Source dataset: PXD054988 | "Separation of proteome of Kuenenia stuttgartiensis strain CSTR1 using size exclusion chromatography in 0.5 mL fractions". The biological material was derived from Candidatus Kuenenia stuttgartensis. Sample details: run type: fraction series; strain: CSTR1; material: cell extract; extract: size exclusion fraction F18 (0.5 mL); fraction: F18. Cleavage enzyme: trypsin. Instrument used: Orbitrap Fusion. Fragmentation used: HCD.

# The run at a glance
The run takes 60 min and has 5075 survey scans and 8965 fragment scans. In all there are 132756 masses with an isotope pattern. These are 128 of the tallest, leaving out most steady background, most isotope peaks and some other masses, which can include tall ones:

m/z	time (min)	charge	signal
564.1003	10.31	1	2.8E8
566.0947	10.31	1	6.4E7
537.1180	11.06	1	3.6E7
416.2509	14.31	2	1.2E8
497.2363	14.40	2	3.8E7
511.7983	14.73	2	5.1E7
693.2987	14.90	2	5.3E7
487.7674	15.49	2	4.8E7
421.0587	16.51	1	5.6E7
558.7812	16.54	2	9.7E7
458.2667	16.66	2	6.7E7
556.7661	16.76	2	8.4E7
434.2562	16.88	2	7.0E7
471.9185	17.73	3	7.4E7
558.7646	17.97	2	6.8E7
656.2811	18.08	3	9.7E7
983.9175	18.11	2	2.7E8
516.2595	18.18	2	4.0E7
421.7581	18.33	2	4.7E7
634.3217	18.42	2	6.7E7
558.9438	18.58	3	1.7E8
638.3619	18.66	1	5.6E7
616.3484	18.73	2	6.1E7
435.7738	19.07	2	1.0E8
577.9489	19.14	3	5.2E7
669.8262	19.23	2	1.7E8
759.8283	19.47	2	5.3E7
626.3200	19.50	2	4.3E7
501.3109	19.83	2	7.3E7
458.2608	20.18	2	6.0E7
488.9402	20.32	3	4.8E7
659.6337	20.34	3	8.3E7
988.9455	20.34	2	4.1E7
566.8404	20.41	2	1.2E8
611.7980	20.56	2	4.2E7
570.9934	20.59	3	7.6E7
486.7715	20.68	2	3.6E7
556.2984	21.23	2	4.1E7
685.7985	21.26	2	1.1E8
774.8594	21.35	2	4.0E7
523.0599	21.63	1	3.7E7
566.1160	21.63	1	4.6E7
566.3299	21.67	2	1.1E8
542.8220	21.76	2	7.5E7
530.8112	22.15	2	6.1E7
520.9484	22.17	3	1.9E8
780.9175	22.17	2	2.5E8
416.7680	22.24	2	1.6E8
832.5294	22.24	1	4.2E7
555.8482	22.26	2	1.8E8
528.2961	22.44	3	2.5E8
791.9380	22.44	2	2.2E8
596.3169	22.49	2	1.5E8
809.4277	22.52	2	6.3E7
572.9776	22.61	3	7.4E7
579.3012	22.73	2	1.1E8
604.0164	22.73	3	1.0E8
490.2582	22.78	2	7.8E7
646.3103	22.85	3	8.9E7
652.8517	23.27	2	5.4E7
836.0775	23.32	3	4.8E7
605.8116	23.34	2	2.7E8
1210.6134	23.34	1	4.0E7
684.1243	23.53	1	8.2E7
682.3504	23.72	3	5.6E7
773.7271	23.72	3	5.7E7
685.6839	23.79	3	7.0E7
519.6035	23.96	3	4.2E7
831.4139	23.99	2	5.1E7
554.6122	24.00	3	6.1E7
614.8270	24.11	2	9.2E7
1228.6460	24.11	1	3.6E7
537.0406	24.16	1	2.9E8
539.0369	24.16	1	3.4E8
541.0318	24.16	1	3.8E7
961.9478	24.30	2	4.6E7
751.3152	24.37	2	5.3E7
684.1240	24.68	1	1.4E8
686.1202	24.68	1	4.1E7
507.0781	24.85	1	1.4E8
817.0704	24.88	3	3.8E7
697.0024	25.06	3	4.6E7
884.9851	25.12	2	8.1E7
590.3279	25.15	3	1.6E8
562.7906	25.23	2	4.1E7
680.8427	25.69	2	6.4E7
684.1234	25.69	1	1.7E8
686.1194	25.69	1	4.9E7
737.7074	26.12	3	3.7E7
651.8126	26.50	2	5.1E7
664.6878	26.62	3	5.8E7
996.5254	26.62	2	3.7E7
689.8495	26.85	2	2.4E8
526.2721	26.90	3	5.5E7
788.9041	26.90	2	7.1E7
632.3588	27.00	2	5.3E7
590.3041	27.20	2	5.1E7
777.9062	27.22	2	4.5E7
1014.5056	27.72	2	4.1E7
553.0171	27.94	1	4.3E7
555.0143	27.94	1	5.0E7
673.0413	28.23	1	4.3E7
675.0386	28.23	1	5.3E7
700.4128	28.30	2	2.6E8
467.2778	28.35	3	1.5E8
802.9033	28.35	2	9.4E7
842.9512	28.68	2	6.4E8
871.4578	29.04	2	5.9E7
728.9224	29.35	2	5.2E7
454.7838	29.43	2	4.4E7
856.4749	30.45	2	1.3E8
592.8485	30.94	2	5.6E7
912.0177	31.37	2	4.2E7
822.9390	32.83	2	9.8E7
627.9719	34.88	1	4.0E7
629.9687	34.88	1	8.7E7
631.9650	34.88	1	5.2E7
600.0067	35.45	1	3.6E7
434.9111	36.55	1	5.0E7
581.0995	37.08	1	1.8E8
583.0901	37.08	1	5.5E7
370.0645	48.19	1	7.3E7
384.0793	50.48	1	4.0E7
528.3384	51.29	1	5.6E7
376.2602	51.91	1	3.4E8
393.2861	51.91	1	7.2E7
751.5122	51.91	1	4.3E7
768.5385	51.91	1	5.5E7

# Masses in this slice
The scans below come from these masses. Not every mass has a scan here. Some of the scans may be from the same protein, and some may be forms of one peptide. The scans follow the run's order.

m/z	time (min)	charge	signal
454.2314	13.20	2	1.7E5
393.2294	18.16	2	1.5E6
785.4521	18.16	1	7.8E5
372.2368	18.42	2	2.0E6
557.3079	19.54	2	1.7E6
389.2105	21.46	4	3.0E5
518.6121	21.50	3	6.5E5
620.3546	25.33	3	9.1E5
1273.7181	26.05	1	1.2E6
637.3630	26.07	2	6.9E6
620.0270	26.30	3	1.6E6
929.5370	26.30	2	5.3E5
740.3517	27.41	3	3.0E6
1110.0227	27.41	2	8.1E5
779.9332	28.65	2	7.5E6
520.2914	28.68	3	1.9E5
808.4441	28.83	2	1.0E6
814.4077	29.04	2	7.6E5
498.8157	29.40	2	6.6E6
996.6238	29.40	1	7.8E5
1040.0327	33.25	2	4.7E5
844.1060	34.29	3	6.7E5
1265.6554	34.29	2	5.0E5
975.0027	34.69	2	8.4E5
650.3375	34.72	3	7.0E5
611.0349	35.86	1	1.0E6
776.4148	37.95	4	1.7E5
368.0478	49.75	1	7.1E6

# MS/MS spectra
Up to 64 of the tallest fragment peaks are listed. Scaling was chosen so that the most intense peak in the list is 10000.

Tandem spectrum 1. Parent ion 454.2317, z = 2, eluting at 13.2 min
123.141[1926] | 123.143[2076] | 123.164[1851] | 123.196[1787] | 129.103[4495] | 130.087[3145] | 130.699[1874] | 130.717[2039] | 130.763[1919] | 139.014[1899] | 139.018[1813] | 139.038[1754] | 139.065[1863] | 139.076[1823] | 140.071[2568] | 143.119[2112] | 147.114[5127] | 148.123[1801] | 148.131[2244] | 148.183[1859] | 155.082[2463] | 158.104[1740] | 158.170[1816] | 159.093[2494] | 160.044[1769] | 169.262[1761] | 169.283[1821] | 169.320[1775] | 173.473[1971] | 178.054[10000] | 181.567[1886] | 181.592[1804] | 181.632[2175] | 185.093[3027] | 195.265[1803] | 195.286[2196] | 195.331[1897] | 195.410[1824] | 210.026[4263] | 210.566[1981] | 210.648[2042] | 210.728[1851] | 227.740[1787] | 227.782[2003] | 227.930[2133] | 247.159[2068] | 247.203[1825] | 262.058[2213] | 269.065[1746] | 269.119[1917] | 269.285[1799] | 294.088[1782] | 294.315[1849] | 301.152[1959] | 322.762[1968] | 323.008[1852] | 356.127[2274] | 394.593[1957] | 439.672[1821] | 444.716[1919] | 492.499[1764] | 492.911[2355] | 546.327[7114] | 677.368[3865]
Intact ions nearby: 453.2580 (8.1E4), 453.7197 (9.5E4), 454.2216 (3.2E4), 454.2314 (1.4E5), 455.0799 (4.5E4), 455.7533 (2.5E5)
Interpreted peaks: y1 147.114 | y5 546.327 | y6 677.368 | y1-H2O 129.103 | y1-NH3 130.087
Candidate sequences:
1) ETMTQAVK [strong, 90%]
Source protein: DUF3326 domain-containing protein (KsCSTR_15680, Q1Q1N7, Kuenenia stuttgartiensis)

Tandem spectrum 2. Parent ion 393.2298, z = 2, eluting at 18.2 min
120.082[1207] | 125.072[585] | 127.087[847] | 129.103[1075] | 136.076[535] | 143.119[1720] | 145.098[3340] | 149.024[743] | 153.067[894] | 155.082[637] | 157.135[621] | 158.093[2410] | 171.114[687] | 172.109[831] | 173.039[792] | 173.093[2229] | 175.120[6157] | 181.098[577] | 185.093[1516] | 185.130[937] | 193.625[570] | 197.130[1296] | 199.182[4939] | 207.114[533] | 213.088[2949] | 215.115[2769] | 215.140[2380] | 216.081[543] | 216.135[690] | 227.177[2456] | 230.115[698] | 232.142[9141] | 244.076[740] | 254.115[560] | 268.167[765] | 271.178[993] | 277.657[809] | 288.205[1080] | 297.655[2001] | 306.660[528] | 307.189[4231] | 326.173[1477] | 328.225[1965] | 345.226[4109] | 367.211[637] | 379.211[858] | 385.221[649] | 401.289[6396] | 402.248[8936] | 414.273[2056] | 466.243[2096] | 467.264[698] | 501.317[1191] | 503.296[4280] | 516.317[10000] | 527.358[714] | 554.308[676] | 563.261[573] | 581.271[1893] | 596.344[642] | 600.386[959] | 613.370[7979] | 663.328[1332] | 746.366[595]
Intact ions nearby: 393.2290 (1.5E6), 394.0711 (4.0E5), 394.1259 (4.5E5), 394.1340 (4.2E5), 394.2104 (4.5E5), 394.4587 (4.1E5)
Interpreted peaks: y1 175.120 | y2 288.205 | y3 401.289 | y4 516.317 | y5 613.370 | y5^2 307.189 | b2 173.093 | y1-NH3 158.093 | y2-NH3 271.178 | y5-NH3 596.344 | b2-H2O 155.082 | a2 145.098 | int(PDI) 326.173
Candidate sequences:
1) ATPDILR [very strong, 99%]
Source protein: DUF3326 domain-containing protein (KsCSTR_15680, Q1Q1N7, Kuenenia stuttgartiensis)

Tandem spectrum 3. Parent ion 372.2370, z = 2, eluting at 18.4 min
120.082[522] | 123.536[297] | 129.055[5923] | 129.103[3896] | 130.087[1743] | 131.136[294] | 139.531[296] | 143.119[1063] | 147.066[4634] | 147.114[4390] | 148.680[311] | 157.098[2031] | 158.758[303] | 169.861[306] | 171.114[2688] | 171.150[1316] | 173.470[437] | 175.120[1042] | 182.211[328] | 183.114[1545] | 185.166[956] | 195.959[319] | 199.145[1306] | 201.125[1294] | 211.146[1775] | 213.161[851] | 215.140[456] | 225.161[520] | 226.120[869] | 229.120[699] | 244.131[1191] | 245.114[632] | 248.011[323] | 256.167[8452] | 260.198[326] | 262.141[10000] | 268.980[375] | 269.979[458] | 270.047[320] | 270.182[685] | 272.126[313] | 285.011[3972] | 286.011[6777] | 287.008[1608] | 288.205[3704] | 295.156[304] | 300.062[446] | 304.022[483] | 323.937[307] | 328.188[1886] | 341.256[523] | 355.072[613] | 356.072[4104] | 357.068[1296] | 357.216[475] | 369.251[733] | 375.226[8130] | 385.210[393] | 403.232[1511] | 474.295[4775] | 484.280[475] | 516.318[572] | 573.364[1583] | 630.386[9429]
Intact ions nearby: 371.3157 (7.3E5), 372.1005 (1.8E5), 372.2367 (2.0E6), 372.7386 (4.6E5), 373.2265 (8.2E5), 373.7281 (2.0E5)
Interpreted peaks: y1 147.114 | y2 262.141 | y3 375.226 | y4 474.295 | y5 573.364 | y6 630.386 | b2 171.114 | b3 270.182 | b4 369.251 | y1-H2O 129.103 | y1-NH3 130.087 | y2-H2O 244.131 | y2-NH3 245.114 | y3-H2O 357.216 | a2 143.119 | a4 341.256 | int(GVV) 256.167 | int(VLD) 328.188
Candidate sequences:
1) IGVVLDK [strong, 95%]
Source protein: DUF3326 domain-containing protein (KsCSTR_15680, Q1Q1N7, Kuenenia stuttgartiensis)

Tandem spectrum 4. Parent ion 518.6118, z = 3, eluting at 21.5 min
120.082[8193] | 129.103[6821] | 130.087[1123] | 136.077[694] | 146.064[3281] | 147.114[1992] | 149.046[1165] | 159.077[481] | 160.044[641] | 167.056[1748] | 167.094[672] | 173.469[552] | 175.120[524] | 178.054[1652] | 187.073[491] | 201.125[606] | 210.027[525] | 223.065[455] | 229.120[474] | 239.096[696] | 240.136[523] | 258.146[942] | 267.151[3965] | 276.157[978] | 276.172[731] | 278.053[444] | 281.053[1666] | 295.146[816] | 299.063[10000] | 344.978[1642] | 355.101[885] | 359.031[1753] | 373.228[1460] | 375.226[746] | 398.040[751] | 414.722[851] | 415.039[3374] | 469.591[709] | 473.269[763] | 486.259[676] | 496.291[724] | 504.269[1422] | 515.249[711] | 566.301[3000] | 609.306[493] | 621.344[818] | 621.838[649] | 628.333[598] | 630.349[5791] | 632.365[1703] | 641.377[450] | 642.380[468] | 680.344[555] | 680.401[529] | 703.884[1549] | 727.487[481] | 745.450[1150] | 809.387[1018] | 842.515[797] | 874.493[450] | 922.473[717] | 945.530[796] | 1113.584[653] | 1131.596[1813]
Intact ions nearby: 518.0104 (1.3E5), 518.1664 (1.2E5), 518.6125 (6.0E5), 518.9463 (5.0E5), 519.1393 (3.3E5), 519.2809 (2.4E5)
Interpreted peaks: y1 147.114 | y2 276.157 | y3 375.226 | y4 504.269 | y5 632.365 | y6 745.450 | y6^2 373.228 | y7 874.493 | y8 945.530 | y8^2 473.269 | y10 1131.596 | y10^2 566.301 | y11^2 630.349 | y12^2 703.884 | y12^3 469.591 | b2 295.146 | b5 609.306 | b6 680.344 | b7 809.387 | b8 922.473 | y1-H2O 129.103 | y1-NH3 130.087 | y2-H2O 258.146 | y4-H2O 486.259 | y10-H2O 1113.584 | y11-H2O^2 621.344 | y11-NH3^2 621.838 | a2 267.151 | int(GE-CO) 159.077 | int(GE) 187.073 | int(EV-CO) 201.125 | int(EV) 229.120 | int(FK) 276.172 | F immonium 120.082
Candidate sequences:
1) FFKGEAELKEVEK [very strong, 99%]
Source protein: DUF3326 domain-containing protein (KsCSTR_15680, Q1Q1N7, Kuenenia stuttgartiensis)

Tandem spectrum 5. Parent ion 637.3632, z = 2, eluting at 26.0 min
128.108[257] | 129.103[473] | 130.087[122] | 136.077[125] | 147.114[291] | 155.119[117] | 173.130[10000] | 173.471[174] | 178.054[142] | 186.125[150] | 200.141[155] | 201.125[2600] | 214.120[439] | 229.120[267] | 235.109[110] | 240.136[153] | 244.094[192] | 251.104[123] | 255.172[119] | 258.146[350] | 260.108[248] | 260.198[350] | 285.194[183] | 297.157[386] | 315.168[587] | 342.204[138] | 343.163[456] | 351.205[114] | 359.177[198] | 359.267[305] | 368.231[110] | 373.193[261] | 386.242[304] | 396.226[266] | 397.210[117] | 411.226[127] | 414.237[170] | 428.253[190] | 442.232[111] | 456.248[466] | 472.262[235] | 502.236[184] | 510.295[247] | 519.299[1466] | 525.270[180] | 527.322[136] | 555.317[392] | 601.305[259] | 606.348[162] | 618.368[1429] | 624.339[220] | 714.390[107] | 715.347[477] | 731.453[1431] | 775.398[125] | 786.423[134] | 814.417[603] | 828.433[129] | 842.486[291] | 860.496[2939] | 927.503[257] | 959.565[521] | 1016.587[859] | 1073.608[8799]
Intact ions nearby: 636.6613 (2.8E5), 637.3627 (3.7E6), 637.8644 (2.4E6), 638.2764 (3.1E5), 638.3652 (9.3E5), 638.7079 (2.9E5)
Interpreted peaks: y1 147.114 | y2 260.198 | y3 359.267 | y4 519.299 | y5 618.368 | y6 731.453 | y7 860.496 | y8 959.565 | y9 1016.587 | y10 1073.608 | b2 201.125 | b3 258.146 | b4 315.168 | b5 414.237 | y1-H2O 129.103 | y1-NH3 130.087 | y7-H2O 842.486 | b3-H2O 240.136 | b4-H2O 297.157 | b5-H2O 396.226 | b6-H2O 525.270 | a2 173.130 | a5 386.242 | int(VGG) 214.120 | int(VE) 229.120 | int(VC(+57.02)) 260.108 | int(VEI) 342.204 | int(GGVE) 343.163 | int(VC(+57.02)V) 359.177 | int(IVC(+57.02)) 373.193 | int(IVC(+57.02)V) 472.262 | int(EIVC(+57.02)) 502.236
Candidate sequences:
1) TVGGVEIVC(+57.02)VLK [very strong, 99%]
Source protein: DUF3326 domain-containing protein (KsCSTR_15680, Q1Q1N7, Kuenenia stuttgartiensis)

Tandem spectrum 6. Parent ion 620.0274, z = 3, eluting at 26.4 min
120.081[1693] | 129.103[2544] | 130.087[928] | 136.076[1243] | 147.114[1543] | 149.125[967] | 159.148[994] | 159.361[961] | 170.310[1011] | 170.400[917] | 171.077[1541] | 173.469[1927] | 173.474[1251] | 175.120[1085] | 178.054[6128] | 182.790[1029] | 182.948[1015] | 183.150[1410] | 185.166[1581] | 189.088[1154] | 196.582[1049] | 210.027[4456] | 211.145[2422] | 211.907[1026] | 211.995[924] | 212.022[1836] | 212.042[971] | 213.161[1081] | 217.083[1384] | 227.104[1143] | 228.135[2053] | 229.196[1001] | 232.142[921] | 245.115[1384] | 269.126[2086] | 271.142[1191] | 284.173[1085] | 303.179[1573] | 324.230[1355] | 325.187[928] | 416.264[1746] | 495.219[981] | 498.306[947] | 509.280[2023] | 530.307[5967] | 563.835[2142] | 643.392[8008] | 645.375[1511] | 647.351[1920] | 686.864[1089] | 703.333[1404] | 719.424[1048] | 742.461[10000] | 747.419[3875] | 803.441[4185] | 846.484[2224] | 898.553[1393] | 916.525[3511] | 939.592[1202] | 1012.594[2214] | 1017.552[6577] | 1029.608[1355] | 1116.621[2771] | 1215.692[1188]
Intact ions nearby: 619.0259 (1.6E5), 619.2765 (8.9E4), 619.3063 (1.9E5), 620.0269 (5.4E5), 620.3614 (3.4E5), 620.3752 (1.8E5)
Interpreted peaks: y1 175.120 | y2 232.142 | y3 303.179 | y4 416.264 | y5 530.307 | y6 643.392 | y7 742.461 | y9 898.553 | y10 1012.594 | b2 213.161 | b7 747.419 | b8 846.484 | b10 1017.552 | b10^2 509.280 | b11 1116.621 | b12 1215.692 | a2 185.166 | a7 719.424 | int(LN) 228.135 | int(VNG) 271.142
Candidate sequences:
1) VISHPNVVNGVVLNLAGR [very strong, 99%]
Source protein: DUF3326 domain-containing protein (KsCSTR_15680, Q1Q1N7, Kuenenia stuttgartiensis)

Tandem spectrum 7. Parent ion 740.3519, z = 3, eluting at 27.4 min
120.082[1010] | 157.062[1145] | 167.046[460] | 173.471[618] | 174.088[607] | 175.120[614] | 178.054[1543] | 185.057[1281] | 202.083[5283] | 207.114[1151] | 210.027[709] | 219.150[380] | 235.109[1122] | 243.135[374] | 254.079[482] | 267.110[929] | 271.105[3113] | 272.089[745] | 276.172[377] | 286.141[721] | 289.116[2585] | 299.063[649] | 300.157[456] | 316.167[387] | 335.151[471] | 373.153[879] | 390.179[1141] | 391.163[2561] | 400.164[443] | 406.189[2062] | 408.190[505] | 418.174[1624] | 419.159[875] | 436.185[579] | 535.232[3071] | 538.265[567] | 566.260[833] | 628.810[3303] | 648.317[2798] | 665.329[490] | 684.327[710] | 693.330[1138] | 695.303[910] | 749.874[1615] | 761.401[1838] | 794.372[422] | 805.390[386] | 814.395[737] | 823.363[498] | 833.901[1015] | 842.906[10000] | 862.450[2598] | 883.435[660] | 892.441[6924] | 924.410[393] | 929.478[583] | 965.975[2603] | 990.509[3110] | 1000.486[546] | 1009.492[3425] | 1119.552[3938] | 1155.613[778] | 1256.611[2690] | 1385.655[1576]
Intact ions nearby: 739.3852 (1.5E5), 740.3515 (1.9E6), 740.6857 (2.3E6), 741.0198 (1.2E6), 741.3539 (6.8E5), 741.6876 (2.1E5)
Interpreted peaks: y1 175.120 | y2 335.151 | y3 406.189 | y4 535.232 | y5 648.317 | y6 761.401 | y7 862.450 | y8 990.509 | y9 1119.552 | y10 1256.611 | y10^2 628.810 | y11 1385.655 | y11^2 693.330 | y12^2 749.874 | y13^2 814.395 | y15^2 892.441 | y16^2 965.975 | y17^2 1009.492 | b2 202.083 | b3 289.116 | b4 436.185 | y11-H2O^2 684.327 | y13-H2O^2 805.390 | y15-H2O^2 883.435 | y17-H2O^2 1000.486 | b2-NH3 185.057 | b3-H2O 271.105 | b3-NH3 272.089 | b4-H2O 418.174 | b4-NH3 419.159 | a2 174.088 | a4 408.190 | int(SF-CO) 207.114 | int(SF) 235.109 | int(EI) 243.135 | int(EH) 267.110 | int(VGE) 286.141 | int(GEI) 300.157 | F immonium 120.082
Candidate sequences:
1) SNSFVGEIEHEQTLIEAC(+57.02)R [very strong, 99%]
Source protein: DUF3326 domain-containing protein (KsCSTR_15680, Q1Q1N7, Kuenenia stuttgartiensis)

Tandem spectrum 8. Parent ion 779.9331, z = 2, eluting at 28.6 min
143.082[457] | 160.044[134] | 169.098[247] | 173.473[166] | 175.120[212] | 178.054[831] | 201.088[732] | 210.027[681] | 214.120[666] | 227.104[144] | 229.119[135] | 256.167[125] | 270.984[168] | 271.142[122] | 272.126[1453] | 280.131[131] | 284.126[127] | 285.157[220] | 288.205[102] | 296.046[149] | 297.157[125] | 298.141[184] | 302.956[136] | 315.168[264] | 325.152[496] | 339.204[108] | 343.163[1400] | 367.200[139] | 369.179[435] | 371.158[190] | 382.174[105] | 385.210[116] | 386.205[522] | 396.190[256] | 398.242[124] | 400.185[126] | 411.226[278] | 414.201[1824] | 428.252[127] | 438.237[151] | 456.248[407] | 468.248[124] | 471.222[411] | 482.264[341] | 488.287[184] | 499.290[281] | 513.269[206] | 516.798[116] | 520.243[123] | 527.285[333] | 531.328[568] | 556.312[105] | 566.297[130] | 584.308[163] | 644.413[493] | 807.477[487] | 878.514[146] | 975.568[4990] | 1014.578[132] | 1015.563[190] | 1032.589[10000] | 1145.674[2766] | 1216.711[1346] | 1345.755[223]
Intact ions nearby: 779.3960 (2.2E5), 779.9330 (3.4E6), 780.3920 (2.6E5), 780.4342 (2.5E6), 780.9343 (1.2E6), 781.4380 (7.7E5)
Interpreted peaks: y1 175.120 | y2 288.205 | y5 531.328 | y6 644.413 | y7 807.477 | y8 878.514 | y9 975.568 | y9^2 488.287 | y10 1032.589 | y10^2 516.798 | y11 1145.674 | y12 1216.711 | y13 1345.755 | b2 143.082 | b3 214.120 | b4 343.163 | b5 414.201 | b6 527.285 | b7 584.308 | y10-H2O 1014.578 | y10-NH3 1015.563 | b4-H2O 325.152 | b5-H2O 396.190 | b7-H2O 566.297 | a4 315.168 | a5 386.205 | a6 499.290 | a7 556.312 | int(PA) 169.098 | int(AE) 201.088 | int(AAE) 272.126 | int(AIGP) 339.204 | int(AEAI) 385.210
Candidate sequences:
1) AAAEAIGPAYLGSVLR [very strong, 99%]
Source protein: DUF3326 domain-containing protein (KsCSTR_15680, Q1Q1N7, Kuenenia stuttgartiensis)

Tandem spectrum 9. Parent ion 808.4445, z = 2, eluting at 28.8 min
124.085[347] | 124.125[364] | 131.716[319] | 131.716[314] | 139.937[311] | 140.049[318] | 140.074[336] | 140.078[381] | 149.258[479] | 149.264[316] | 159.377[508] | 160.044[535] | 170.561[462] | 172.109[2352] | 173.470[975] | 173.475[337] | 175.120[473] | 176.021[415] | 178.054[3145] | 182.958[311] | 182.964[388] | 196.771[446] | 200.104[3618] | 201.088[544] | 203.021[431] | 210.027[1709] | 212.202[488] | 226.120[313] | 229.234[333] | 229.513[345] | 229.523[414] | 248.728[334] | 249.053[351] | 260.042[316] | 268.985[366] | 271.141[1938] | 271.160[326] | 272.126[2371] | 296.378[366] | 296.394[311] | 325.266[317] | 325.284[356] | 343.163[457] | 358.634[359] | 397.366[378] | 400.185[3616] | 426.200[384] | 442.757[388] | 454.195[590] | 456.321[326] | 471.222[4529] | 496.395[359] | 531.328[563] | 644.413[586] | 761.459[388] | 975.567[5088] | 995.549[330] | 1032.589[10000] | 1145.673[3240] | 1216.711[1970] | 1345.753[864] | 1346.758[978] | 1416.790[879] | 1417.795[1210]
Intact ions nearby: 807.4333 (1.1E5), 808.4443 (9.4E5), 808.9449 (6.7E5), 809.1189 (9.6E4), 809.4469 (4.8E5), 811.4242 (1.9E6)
Against scan 8, the neutral mass is about 57.02 Da heavier. Recurring here: that scan's y1, y5, y6, y9, y10, y11, y12 and y13. Moved by the same mass: that scan's b2 to 200.104, b3 to 271.141, b4 to 400.185, b5 to 471.222.
Interpreted peaks: y1 175.120 | y5 531.328 | y6 644.413 | y9 975.567 | y10 1032.589 | y11 1145.673 | y12 1216.711 | y13 1345.753 | y14 1416.790 | b2 200.104 | b3 271.141 | b4 400.185 | b5 471.222 | a2 172.109 | int(AE) 201.088 | int(GPA) 226.120 | int(AAE) 272.126 | int(AAEA) 343.163 | y13 isotope 1346.758 | y14 isotope 1417.795
Candidate sequences:
1) (+57.02)-AAAEAIGPAYLGSVLR [moderate, 75%]
Source protein: DUF3326 domain-containing protein (KsCSTR_15680, Q1Q1N7, Kuenenia stuttgartiensis), if the peptide is right

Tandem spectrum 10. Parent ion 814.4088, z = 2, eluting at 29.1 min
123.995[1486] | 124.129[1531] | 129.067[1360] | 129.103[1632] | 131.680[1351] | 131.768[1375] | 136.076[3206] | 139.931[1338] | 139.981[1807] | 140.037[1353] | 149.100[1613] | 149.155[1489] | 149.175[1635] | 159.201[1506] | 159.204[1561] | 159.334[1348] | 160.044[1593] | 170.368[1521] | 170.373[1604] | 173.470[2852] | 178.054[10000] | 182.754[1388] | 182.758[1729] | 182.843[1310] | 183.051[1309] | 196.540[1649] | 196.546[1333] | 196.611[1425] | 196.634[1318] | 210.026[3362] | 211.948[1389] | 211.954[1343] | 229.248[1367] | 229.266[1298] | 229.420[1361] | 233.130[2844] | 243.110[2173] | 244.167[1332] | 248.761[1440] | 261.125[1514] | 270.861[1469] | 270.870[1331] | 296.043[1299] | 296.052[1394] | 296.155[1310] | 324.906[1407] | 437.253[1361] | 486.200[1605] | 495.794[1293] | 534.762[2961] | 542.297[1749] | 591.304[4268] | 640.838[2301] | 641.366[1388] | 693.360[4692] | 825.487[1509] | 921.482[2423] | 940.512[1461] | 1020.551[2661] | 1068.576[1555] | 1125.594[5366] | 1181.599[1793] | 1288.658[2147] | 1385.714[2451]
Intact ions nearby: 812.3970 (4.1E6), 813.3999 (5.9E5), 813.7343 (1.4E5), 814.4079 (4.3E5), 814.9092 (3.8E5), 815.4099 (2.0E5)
Interpreted peaks: y5 542.297 | y6 641.366 | y9 940.512 | y11 1068.576 | y12 1125.594 | y13 1288.658 | y14 1385.714 | y14^2 693.360 | b2 129.067 | b3 243.110 | y4-H2O 437.253 | b5-NH3 486.200 | Y immonium 136.076
Candidate sequences:
1) GANPYGGAEAVVSHLVS [very strong, 99%]
Source protein: DUF3326 domain-containing protein (KsCSTR_15680, Q1Q1N7, Kuenenia stuttgartiensis)

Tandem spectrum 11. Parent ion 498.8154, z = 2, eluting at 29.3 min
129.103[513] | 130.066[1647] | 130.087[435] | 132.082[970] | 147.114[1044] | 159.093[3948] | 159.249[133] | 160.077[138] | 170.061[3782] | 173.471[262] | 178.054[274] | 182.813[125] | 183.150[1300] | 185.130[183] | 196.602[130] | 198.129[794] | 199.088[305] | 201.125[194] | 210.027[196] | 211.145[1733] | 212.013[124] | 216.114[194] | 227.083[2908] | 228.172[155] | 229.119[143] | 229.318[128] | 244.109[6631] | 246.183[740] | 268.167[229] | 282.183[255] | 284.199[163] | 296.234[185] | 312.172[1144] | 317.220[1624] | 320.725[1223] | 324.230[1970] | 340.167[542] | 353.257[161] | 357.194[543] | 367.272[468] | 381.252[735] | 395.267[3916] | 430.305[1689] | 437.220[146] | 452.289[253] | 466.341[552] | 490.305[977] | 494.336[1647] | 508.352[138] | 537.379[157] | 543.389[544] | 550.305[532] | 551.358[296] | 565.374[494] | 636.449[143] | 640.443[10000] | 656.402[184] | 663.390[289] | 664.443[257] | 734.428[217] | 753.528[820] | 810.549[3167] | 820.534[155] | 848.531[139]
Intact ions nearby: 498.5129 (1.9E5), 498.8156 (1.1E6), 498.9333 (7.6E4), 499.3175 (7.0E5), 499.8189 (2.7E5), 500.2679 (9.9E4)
Interpreted peaks: y1 147.114 | y2 246.183 | y3 317.220 | y4 430.305 | y5 543.389 | y6 640.443 | y6^2 320.725 | y7 753.528 | y8 810.549 | b2 244.109 | b3 357.194 | y1-H2O 129.103 | y1-NH3 130.087 | y2-H2O 228.172 | a2 216.114 | precursor-NH3^2 490.305 | int(IP-CO) 183.150 | int(IA) 185.130 | int(IP) 211.145 | int(GIP) 268.167 | int(IAV) 284.199 | int(IPI) 324.230 | int(GIPI) 381.252 | int(PIIA) 395.267 | int(PIIAV) 494.336 | W immonium 159.093
Candidate sequences:
1) WGIPIIAVK [very strong, 99%]
Source protein: DUF3326 domain-containing protein (KsCSTR_15680, Q1Q1N7, Kuenenia stuttgartiensis)

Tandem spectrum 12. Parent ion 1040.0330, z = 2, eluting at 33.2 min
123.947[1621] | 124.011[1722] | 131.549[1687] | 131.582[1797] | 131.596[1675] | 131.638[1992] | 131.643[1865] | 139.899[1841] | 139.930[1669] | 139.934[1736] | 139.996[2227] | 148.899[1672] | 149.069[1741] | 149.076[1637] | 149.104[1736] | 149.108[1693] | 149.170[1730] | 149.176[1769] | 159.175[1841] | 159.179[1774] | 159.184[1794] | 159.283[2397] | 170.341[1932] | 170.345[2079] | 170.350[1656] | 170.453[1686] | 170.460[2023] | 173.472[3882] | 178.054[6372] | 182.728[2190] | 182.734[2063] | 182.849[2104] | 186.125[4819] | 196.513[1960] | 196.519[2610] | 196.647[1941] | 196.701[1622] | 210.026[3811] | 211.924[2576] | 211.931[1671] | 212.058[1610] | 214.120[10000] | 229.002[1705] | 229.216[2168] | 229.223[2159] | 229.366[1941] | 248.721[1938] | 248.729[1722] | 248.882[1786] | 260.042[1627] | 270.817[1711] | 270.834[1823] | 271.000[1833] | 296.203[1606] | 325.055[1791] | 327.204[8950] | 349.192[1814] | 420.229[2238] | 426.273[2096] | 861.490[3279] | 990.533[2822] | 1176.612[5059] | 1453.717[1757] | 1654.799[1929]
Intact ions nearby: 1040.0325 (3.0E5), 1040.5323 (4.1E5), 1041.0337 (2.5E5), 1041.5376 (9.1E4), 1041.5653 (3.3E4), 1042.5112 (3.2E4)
Interpreted peaks: y3 349.192 | y4 420.229 | y9 861.490 | y10 990.533 | y11 1176.612 | y13 1453.717 | b2 214.120 | b3 327.204 | b4 426.273 | a2 186.125
Candidate sequences:
1) NVIVAENYWETGGLLAAMK [very strong, 99%]
Source protein: DUF3326 domain-containing protein (KsCSTR_15680, Q1Q1N7, Kuenenia stuttgartiensis)

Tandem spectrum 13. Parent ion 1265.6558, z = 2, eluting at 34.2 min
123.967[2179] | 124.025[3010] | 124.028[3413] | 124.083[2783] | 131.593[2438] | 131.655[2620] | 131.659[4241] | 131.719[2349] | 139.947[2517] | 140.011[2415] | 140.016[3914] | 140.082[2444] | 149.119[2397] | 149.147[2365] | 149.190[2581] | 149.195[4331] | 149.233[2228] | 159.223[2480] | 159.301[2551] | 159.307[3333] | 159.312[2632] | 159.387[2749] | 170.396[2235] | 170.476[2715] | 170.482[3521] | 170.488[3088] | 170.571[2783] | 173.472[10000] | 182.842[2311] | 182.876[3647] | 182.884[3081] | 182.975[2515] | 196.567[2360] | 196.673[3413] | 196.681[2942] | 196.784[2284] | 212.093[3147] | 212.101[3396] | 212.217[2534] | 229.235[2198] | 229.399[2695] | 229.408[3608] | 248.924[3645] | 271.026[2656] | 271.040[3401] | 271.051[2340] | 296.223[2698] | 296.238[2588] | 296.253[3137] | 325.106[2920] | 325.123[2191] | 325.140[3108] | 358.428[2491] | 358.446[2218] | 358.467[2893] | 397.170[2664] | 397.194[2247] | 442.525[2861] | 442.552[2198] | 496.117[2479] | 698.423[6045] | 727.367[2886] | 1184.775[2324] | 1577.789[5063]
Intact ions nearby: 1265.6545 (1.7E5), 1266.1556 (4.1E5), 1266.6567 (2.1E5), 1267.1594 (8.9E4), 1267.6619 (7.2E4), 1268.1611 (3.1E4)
Interpreted peaks: y7 698.423 | y15 1577.789 | b7 727.367
Candidate sequences:
1) VNDVDAIILPYTC(+57.02)MGGIPALAAQK [weak, 60%]
Source protein: DUF3326 domain-containing protein (KsCSTR_15680, Q1Q1N7, Kuenenia stuttgartiensis), if the peptide is right

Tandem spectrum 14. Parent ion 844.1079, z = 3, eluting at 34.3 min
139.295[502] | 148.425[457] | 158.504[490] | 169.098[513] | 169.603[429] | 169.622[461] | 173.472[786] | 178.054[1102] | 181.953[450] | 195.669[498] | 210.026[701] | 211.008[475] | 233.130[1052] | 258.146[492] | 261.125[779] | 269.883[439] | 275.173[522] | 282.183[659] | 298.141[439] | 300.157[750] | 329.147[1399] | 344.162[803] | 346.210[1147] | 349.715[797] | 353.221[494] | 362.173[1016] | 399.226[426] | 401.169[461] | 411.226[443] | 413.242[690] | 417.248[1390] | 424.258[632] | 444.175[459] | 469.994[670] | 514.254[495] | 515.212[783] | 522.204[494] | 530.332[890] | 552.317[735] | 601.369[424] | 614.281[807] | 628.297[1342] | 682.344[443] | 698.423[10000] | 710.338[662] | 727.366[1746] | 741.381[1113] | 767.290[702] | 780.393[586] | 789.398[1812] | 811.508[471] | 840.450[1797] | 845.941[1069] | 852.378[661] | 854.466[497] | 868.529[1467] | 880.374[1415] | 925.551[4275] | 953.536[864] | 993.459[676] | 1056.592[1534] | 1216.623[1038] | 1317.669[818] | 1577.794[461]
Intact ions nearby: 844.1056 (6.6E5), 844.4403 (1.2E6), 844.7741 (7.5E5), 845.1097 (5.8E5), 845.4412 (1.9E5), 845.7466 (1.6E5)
Interpreted peaks: y2 275.173 | y3 346.210 | y4 417.248 | y5 530.332 | y6 601.369 | y7 698.423 | y7^2 349.715 | y8 811.508 | y9 868.529 | y10 925.551 | y11 1056.592 | y12 1216.623 | y13 1317.669 | y15 1577.794 | y15^2 789.398 | y16^2 845.941 | b3 329.147 | b6 614.281 | b7 727.366 | b8 840.450 | b9 953.536 | y2-NH3 258.146 | y15-H2O^2 780.393 | b7-NH3 710.338 | int(PA) 169.098 | int(PY-CO) 233.130 | int(PY) 261.125 | int(IPA) 282.183 | int(DAI) 300.157 | int(PYT-H2O) 344.162 | int(PALA) 353.221 | int(PYT) 362.173 | int(VDAI) 399.226 | int(DVDA) 401.169 | int(DAII) 413.242 | int(PALAA) 424.258 | int(NDVD) 444.175 | int(PYTC(+57.02)) 522.204 | int(PALAAQ) 552.317
Candidate sequences:
1) VNDVDAIILPYTC(+57.02)MGGIPALAAQK [very strong, 99%]
Source protein: DUF3326 domain-containing protein (KsCSTR_15680, Q1Q1N7, Kuenenia stuttgartiensis)

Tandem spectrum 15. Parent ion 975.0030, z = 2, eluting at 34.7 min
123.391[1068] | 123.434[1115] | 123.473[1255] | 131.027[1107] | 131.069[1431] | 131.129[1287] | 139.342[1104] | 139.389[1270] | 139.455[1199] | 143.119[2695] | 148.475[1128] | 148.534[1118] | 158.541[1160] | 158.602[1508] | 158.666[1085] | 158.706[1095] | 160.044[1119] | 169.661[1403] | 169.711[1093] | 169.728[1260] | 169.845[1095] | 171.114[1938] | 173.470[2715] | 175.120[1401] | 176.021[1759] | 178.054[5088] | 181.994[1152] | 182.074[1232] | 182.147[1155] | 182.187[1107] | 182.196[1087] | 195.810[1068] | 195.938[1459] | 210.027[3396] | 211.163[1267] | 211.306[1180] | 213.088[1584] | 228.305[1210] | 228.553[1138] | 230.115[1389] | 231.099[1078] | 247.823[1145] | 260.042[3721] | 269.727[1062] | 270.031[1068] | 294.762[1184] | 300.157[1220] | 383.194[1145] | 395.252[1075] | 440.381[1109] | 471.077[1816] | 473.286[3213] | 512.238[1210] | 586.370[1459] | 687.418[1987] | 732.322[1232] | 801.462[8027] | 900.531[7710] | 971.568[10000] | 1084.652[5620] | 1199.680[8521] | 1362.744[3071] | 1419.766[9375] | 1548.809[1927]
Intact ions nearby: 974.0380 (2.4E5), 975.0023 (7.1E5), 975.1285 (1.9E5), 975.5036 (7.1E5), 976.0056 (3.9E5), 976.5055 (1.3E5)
Interpreted peaks: y1 175.120 | y4 473.286 | y5 586.370 | y6 687.418 | y7 801.462 | y8 900.531 | y9 971.568 | y10 1084.652 | y11 1199.680 | y12 1362.744 | y13 1419.766 | y14 1548.809 | b2 171.114 | b3 300.157 | b4-H2O 383.194 | b5-H2O 512.238 | b7-H2O 732.322 | a2 143.119 | int(ET-H2O) 213.088 | int(ET) 231.099
Candidate sequences:
1) GIETEGYDLAVNTINALR [very strong, 99%]
Source protein: DUF3326 domain-containing protein (KsCSTR_15680, Q1Q1N7, Kuenenia stuttgartiensis)

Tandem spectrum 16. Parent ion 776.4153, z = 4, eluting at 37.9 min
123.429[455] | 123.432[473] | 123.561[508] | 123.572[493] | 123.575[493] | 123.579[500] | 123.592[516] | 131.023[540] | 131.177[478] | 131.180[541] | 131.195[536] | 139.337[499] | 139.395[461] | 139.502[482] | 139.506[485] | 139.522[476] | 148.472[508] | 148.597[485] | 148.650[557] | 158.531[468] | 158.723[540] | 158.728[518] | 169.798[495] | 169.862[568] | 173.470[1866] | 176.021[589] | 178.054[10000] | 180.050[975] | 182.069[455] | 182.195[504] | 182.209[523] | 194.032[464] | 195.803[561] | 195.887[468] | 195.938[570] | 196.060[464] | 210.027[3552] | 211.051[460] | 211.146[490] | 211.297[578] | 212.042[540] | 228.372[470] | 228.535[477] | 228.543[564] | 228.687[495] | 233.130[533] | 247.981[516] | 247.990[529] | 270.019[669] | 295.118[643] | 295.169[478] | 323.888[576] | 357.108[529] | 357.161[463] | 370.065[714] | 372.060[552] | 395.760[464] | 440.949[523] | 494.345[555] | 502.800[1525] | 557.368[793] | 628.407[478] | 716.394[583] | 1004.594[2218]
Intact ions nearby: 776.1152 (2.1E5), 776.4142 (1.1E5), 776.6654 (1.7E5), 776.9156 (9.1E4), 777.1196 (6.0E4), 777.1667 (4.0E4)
Interpreted peaks: y5 557.368 | y6 628.407 | y10 1004.594 | y10^2 502.800
Candidate sequences:
1) GANPYGGAEAVVSHLVSATFGLPAAHAPLLSK [weak, 60%]
Source protein: DUF3326 domain-containing protein (KsCSTR_15680, Q1Q1N7, Kuenenia stuttgartiensis), if the peptide is right

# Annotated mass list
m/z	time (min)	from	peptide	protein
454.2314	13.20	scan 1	ETMTQAVK	DUF3326 domain-containing protein (Q1Q1N7)
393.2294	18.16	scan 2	ATPDILR	DUF3326 domain-containing protein (Q1Q1N7)
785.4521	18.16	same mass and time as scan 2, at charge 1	ATPDILR	DUF3326 domain-containing protein (Q1Q1N7)
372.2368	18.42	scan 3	IGVVLDK	DUF3326 domain-containing protein (Q1Q1N7)
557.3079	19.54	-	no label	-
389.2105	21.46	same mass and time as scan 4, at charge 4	FFKGEAELKEVEK	DUF3326 domain-containing protein (Q1Q1N7)
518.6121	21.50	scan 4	FFKGEAELKEVEK	DUF3326 domain-containing protein (Q1Q1N7)
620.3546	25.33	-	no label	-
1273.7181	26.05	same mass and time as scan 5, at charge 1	TVGGVEIVC(+57.02)VLK	DUF3326 domain-containing protein (Q1Q1N7)
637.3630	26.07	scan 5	TVGGVEIVC(+57.02)VLK	DUF3326 domain-containing protein (Q1Q1N7)
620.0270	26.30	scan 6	VISHPNVVNGVVLNLAGR	DUF3326 domain-containing protein (Q1Q1N7)
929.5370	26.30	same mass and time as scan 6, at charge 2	VISHPNVVNGVVLNLAGR	DUF3326 domain-containing protein (Q1Q1N7)
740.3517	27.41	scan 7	SNSFVGEIEHEQTLIEAC(+57.02)R	DUF3326 domain-containing protein (Q1Q1N7)
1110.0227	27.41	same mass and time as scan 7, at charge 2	SNSFVGEIEHEQTLIEAC(+57.02)R	DUF3326 domain-containing protein (Q1Q1N7)
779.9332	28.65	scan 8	AAAEAIGPAYLGSVLR	DUF3326 domain-containing protein (Q1Q1N7)
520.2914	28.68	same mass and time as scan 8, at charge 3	AAAEAIGPAYLGSVLR	DUF3326 domain-containing protein (Q1Q1N7)
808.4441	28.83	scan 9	(+57.02)-AAAEAIGPAYLGSVLR (uncertain)	DUF3326 domain-containing protein (Q1Q1N7), if the peptide is right
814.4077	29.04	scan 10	GANPYGGAEAVVSHLVS	DUF3326 domain-containing protein (Q1Q1N7)
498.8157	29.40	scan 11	WGIPIIAVK	DUF3326 domain-containing protein (Q1Q1N7)
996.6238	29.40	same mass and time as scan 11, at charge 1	WGIPIIAVK	DUF3326 domain-containing protein (Q1Q1N7)
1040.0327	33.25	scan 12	NVIVAENYWETGGLLAAMK	DUF3326 domain-containing protein (Q1Q1N7)
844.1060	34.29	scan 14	VNDVDAIILPYTC(+57.02)MGGIPALAAQK	DUF3326 domain-containing protein (Q1Q1N7)
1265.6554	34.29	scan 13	VNDVDAIILPYTC(+57.02)MGGIPALAAQK (uncertain)	DUF3326 domain-containing protein (Q1Q1N7), if the peptide is right
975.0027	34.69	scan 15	GIETEGYDLAVNTINALR	DUF3326 domain-containing protein (Q1Q1N7)
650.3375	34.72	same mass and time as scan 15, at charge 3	GIETEGYDLAVNTINALR	DUF3326 domain-containing protein (Q1Q1N7)
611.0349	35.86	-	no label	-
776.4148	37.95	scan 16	GANPYGGAEAVVSHLVSATFGLPAAHAPLLSK (uncertain)	DUF3326 domain-containing protein (Q1Q1N7), if the peptide is right
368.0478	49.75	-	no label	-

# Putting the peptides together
- Scans 1, 2, 3, 4, 5, 6, 7, 8, 10, 11, 12, 14 and 15: 13 peptides of DUF3326 domain-containing protein (KsCSTR_15680, Q1Q1N7, Kuenenia stuttgartiensis). These scans cover residues 40-57, 70-82, 85-121, 125-132, 135-153, 184-200, 231-246, 263-295, 303-309 and 312-330 of its 348 residues. Scans 9, 13 and 16 may belong here too.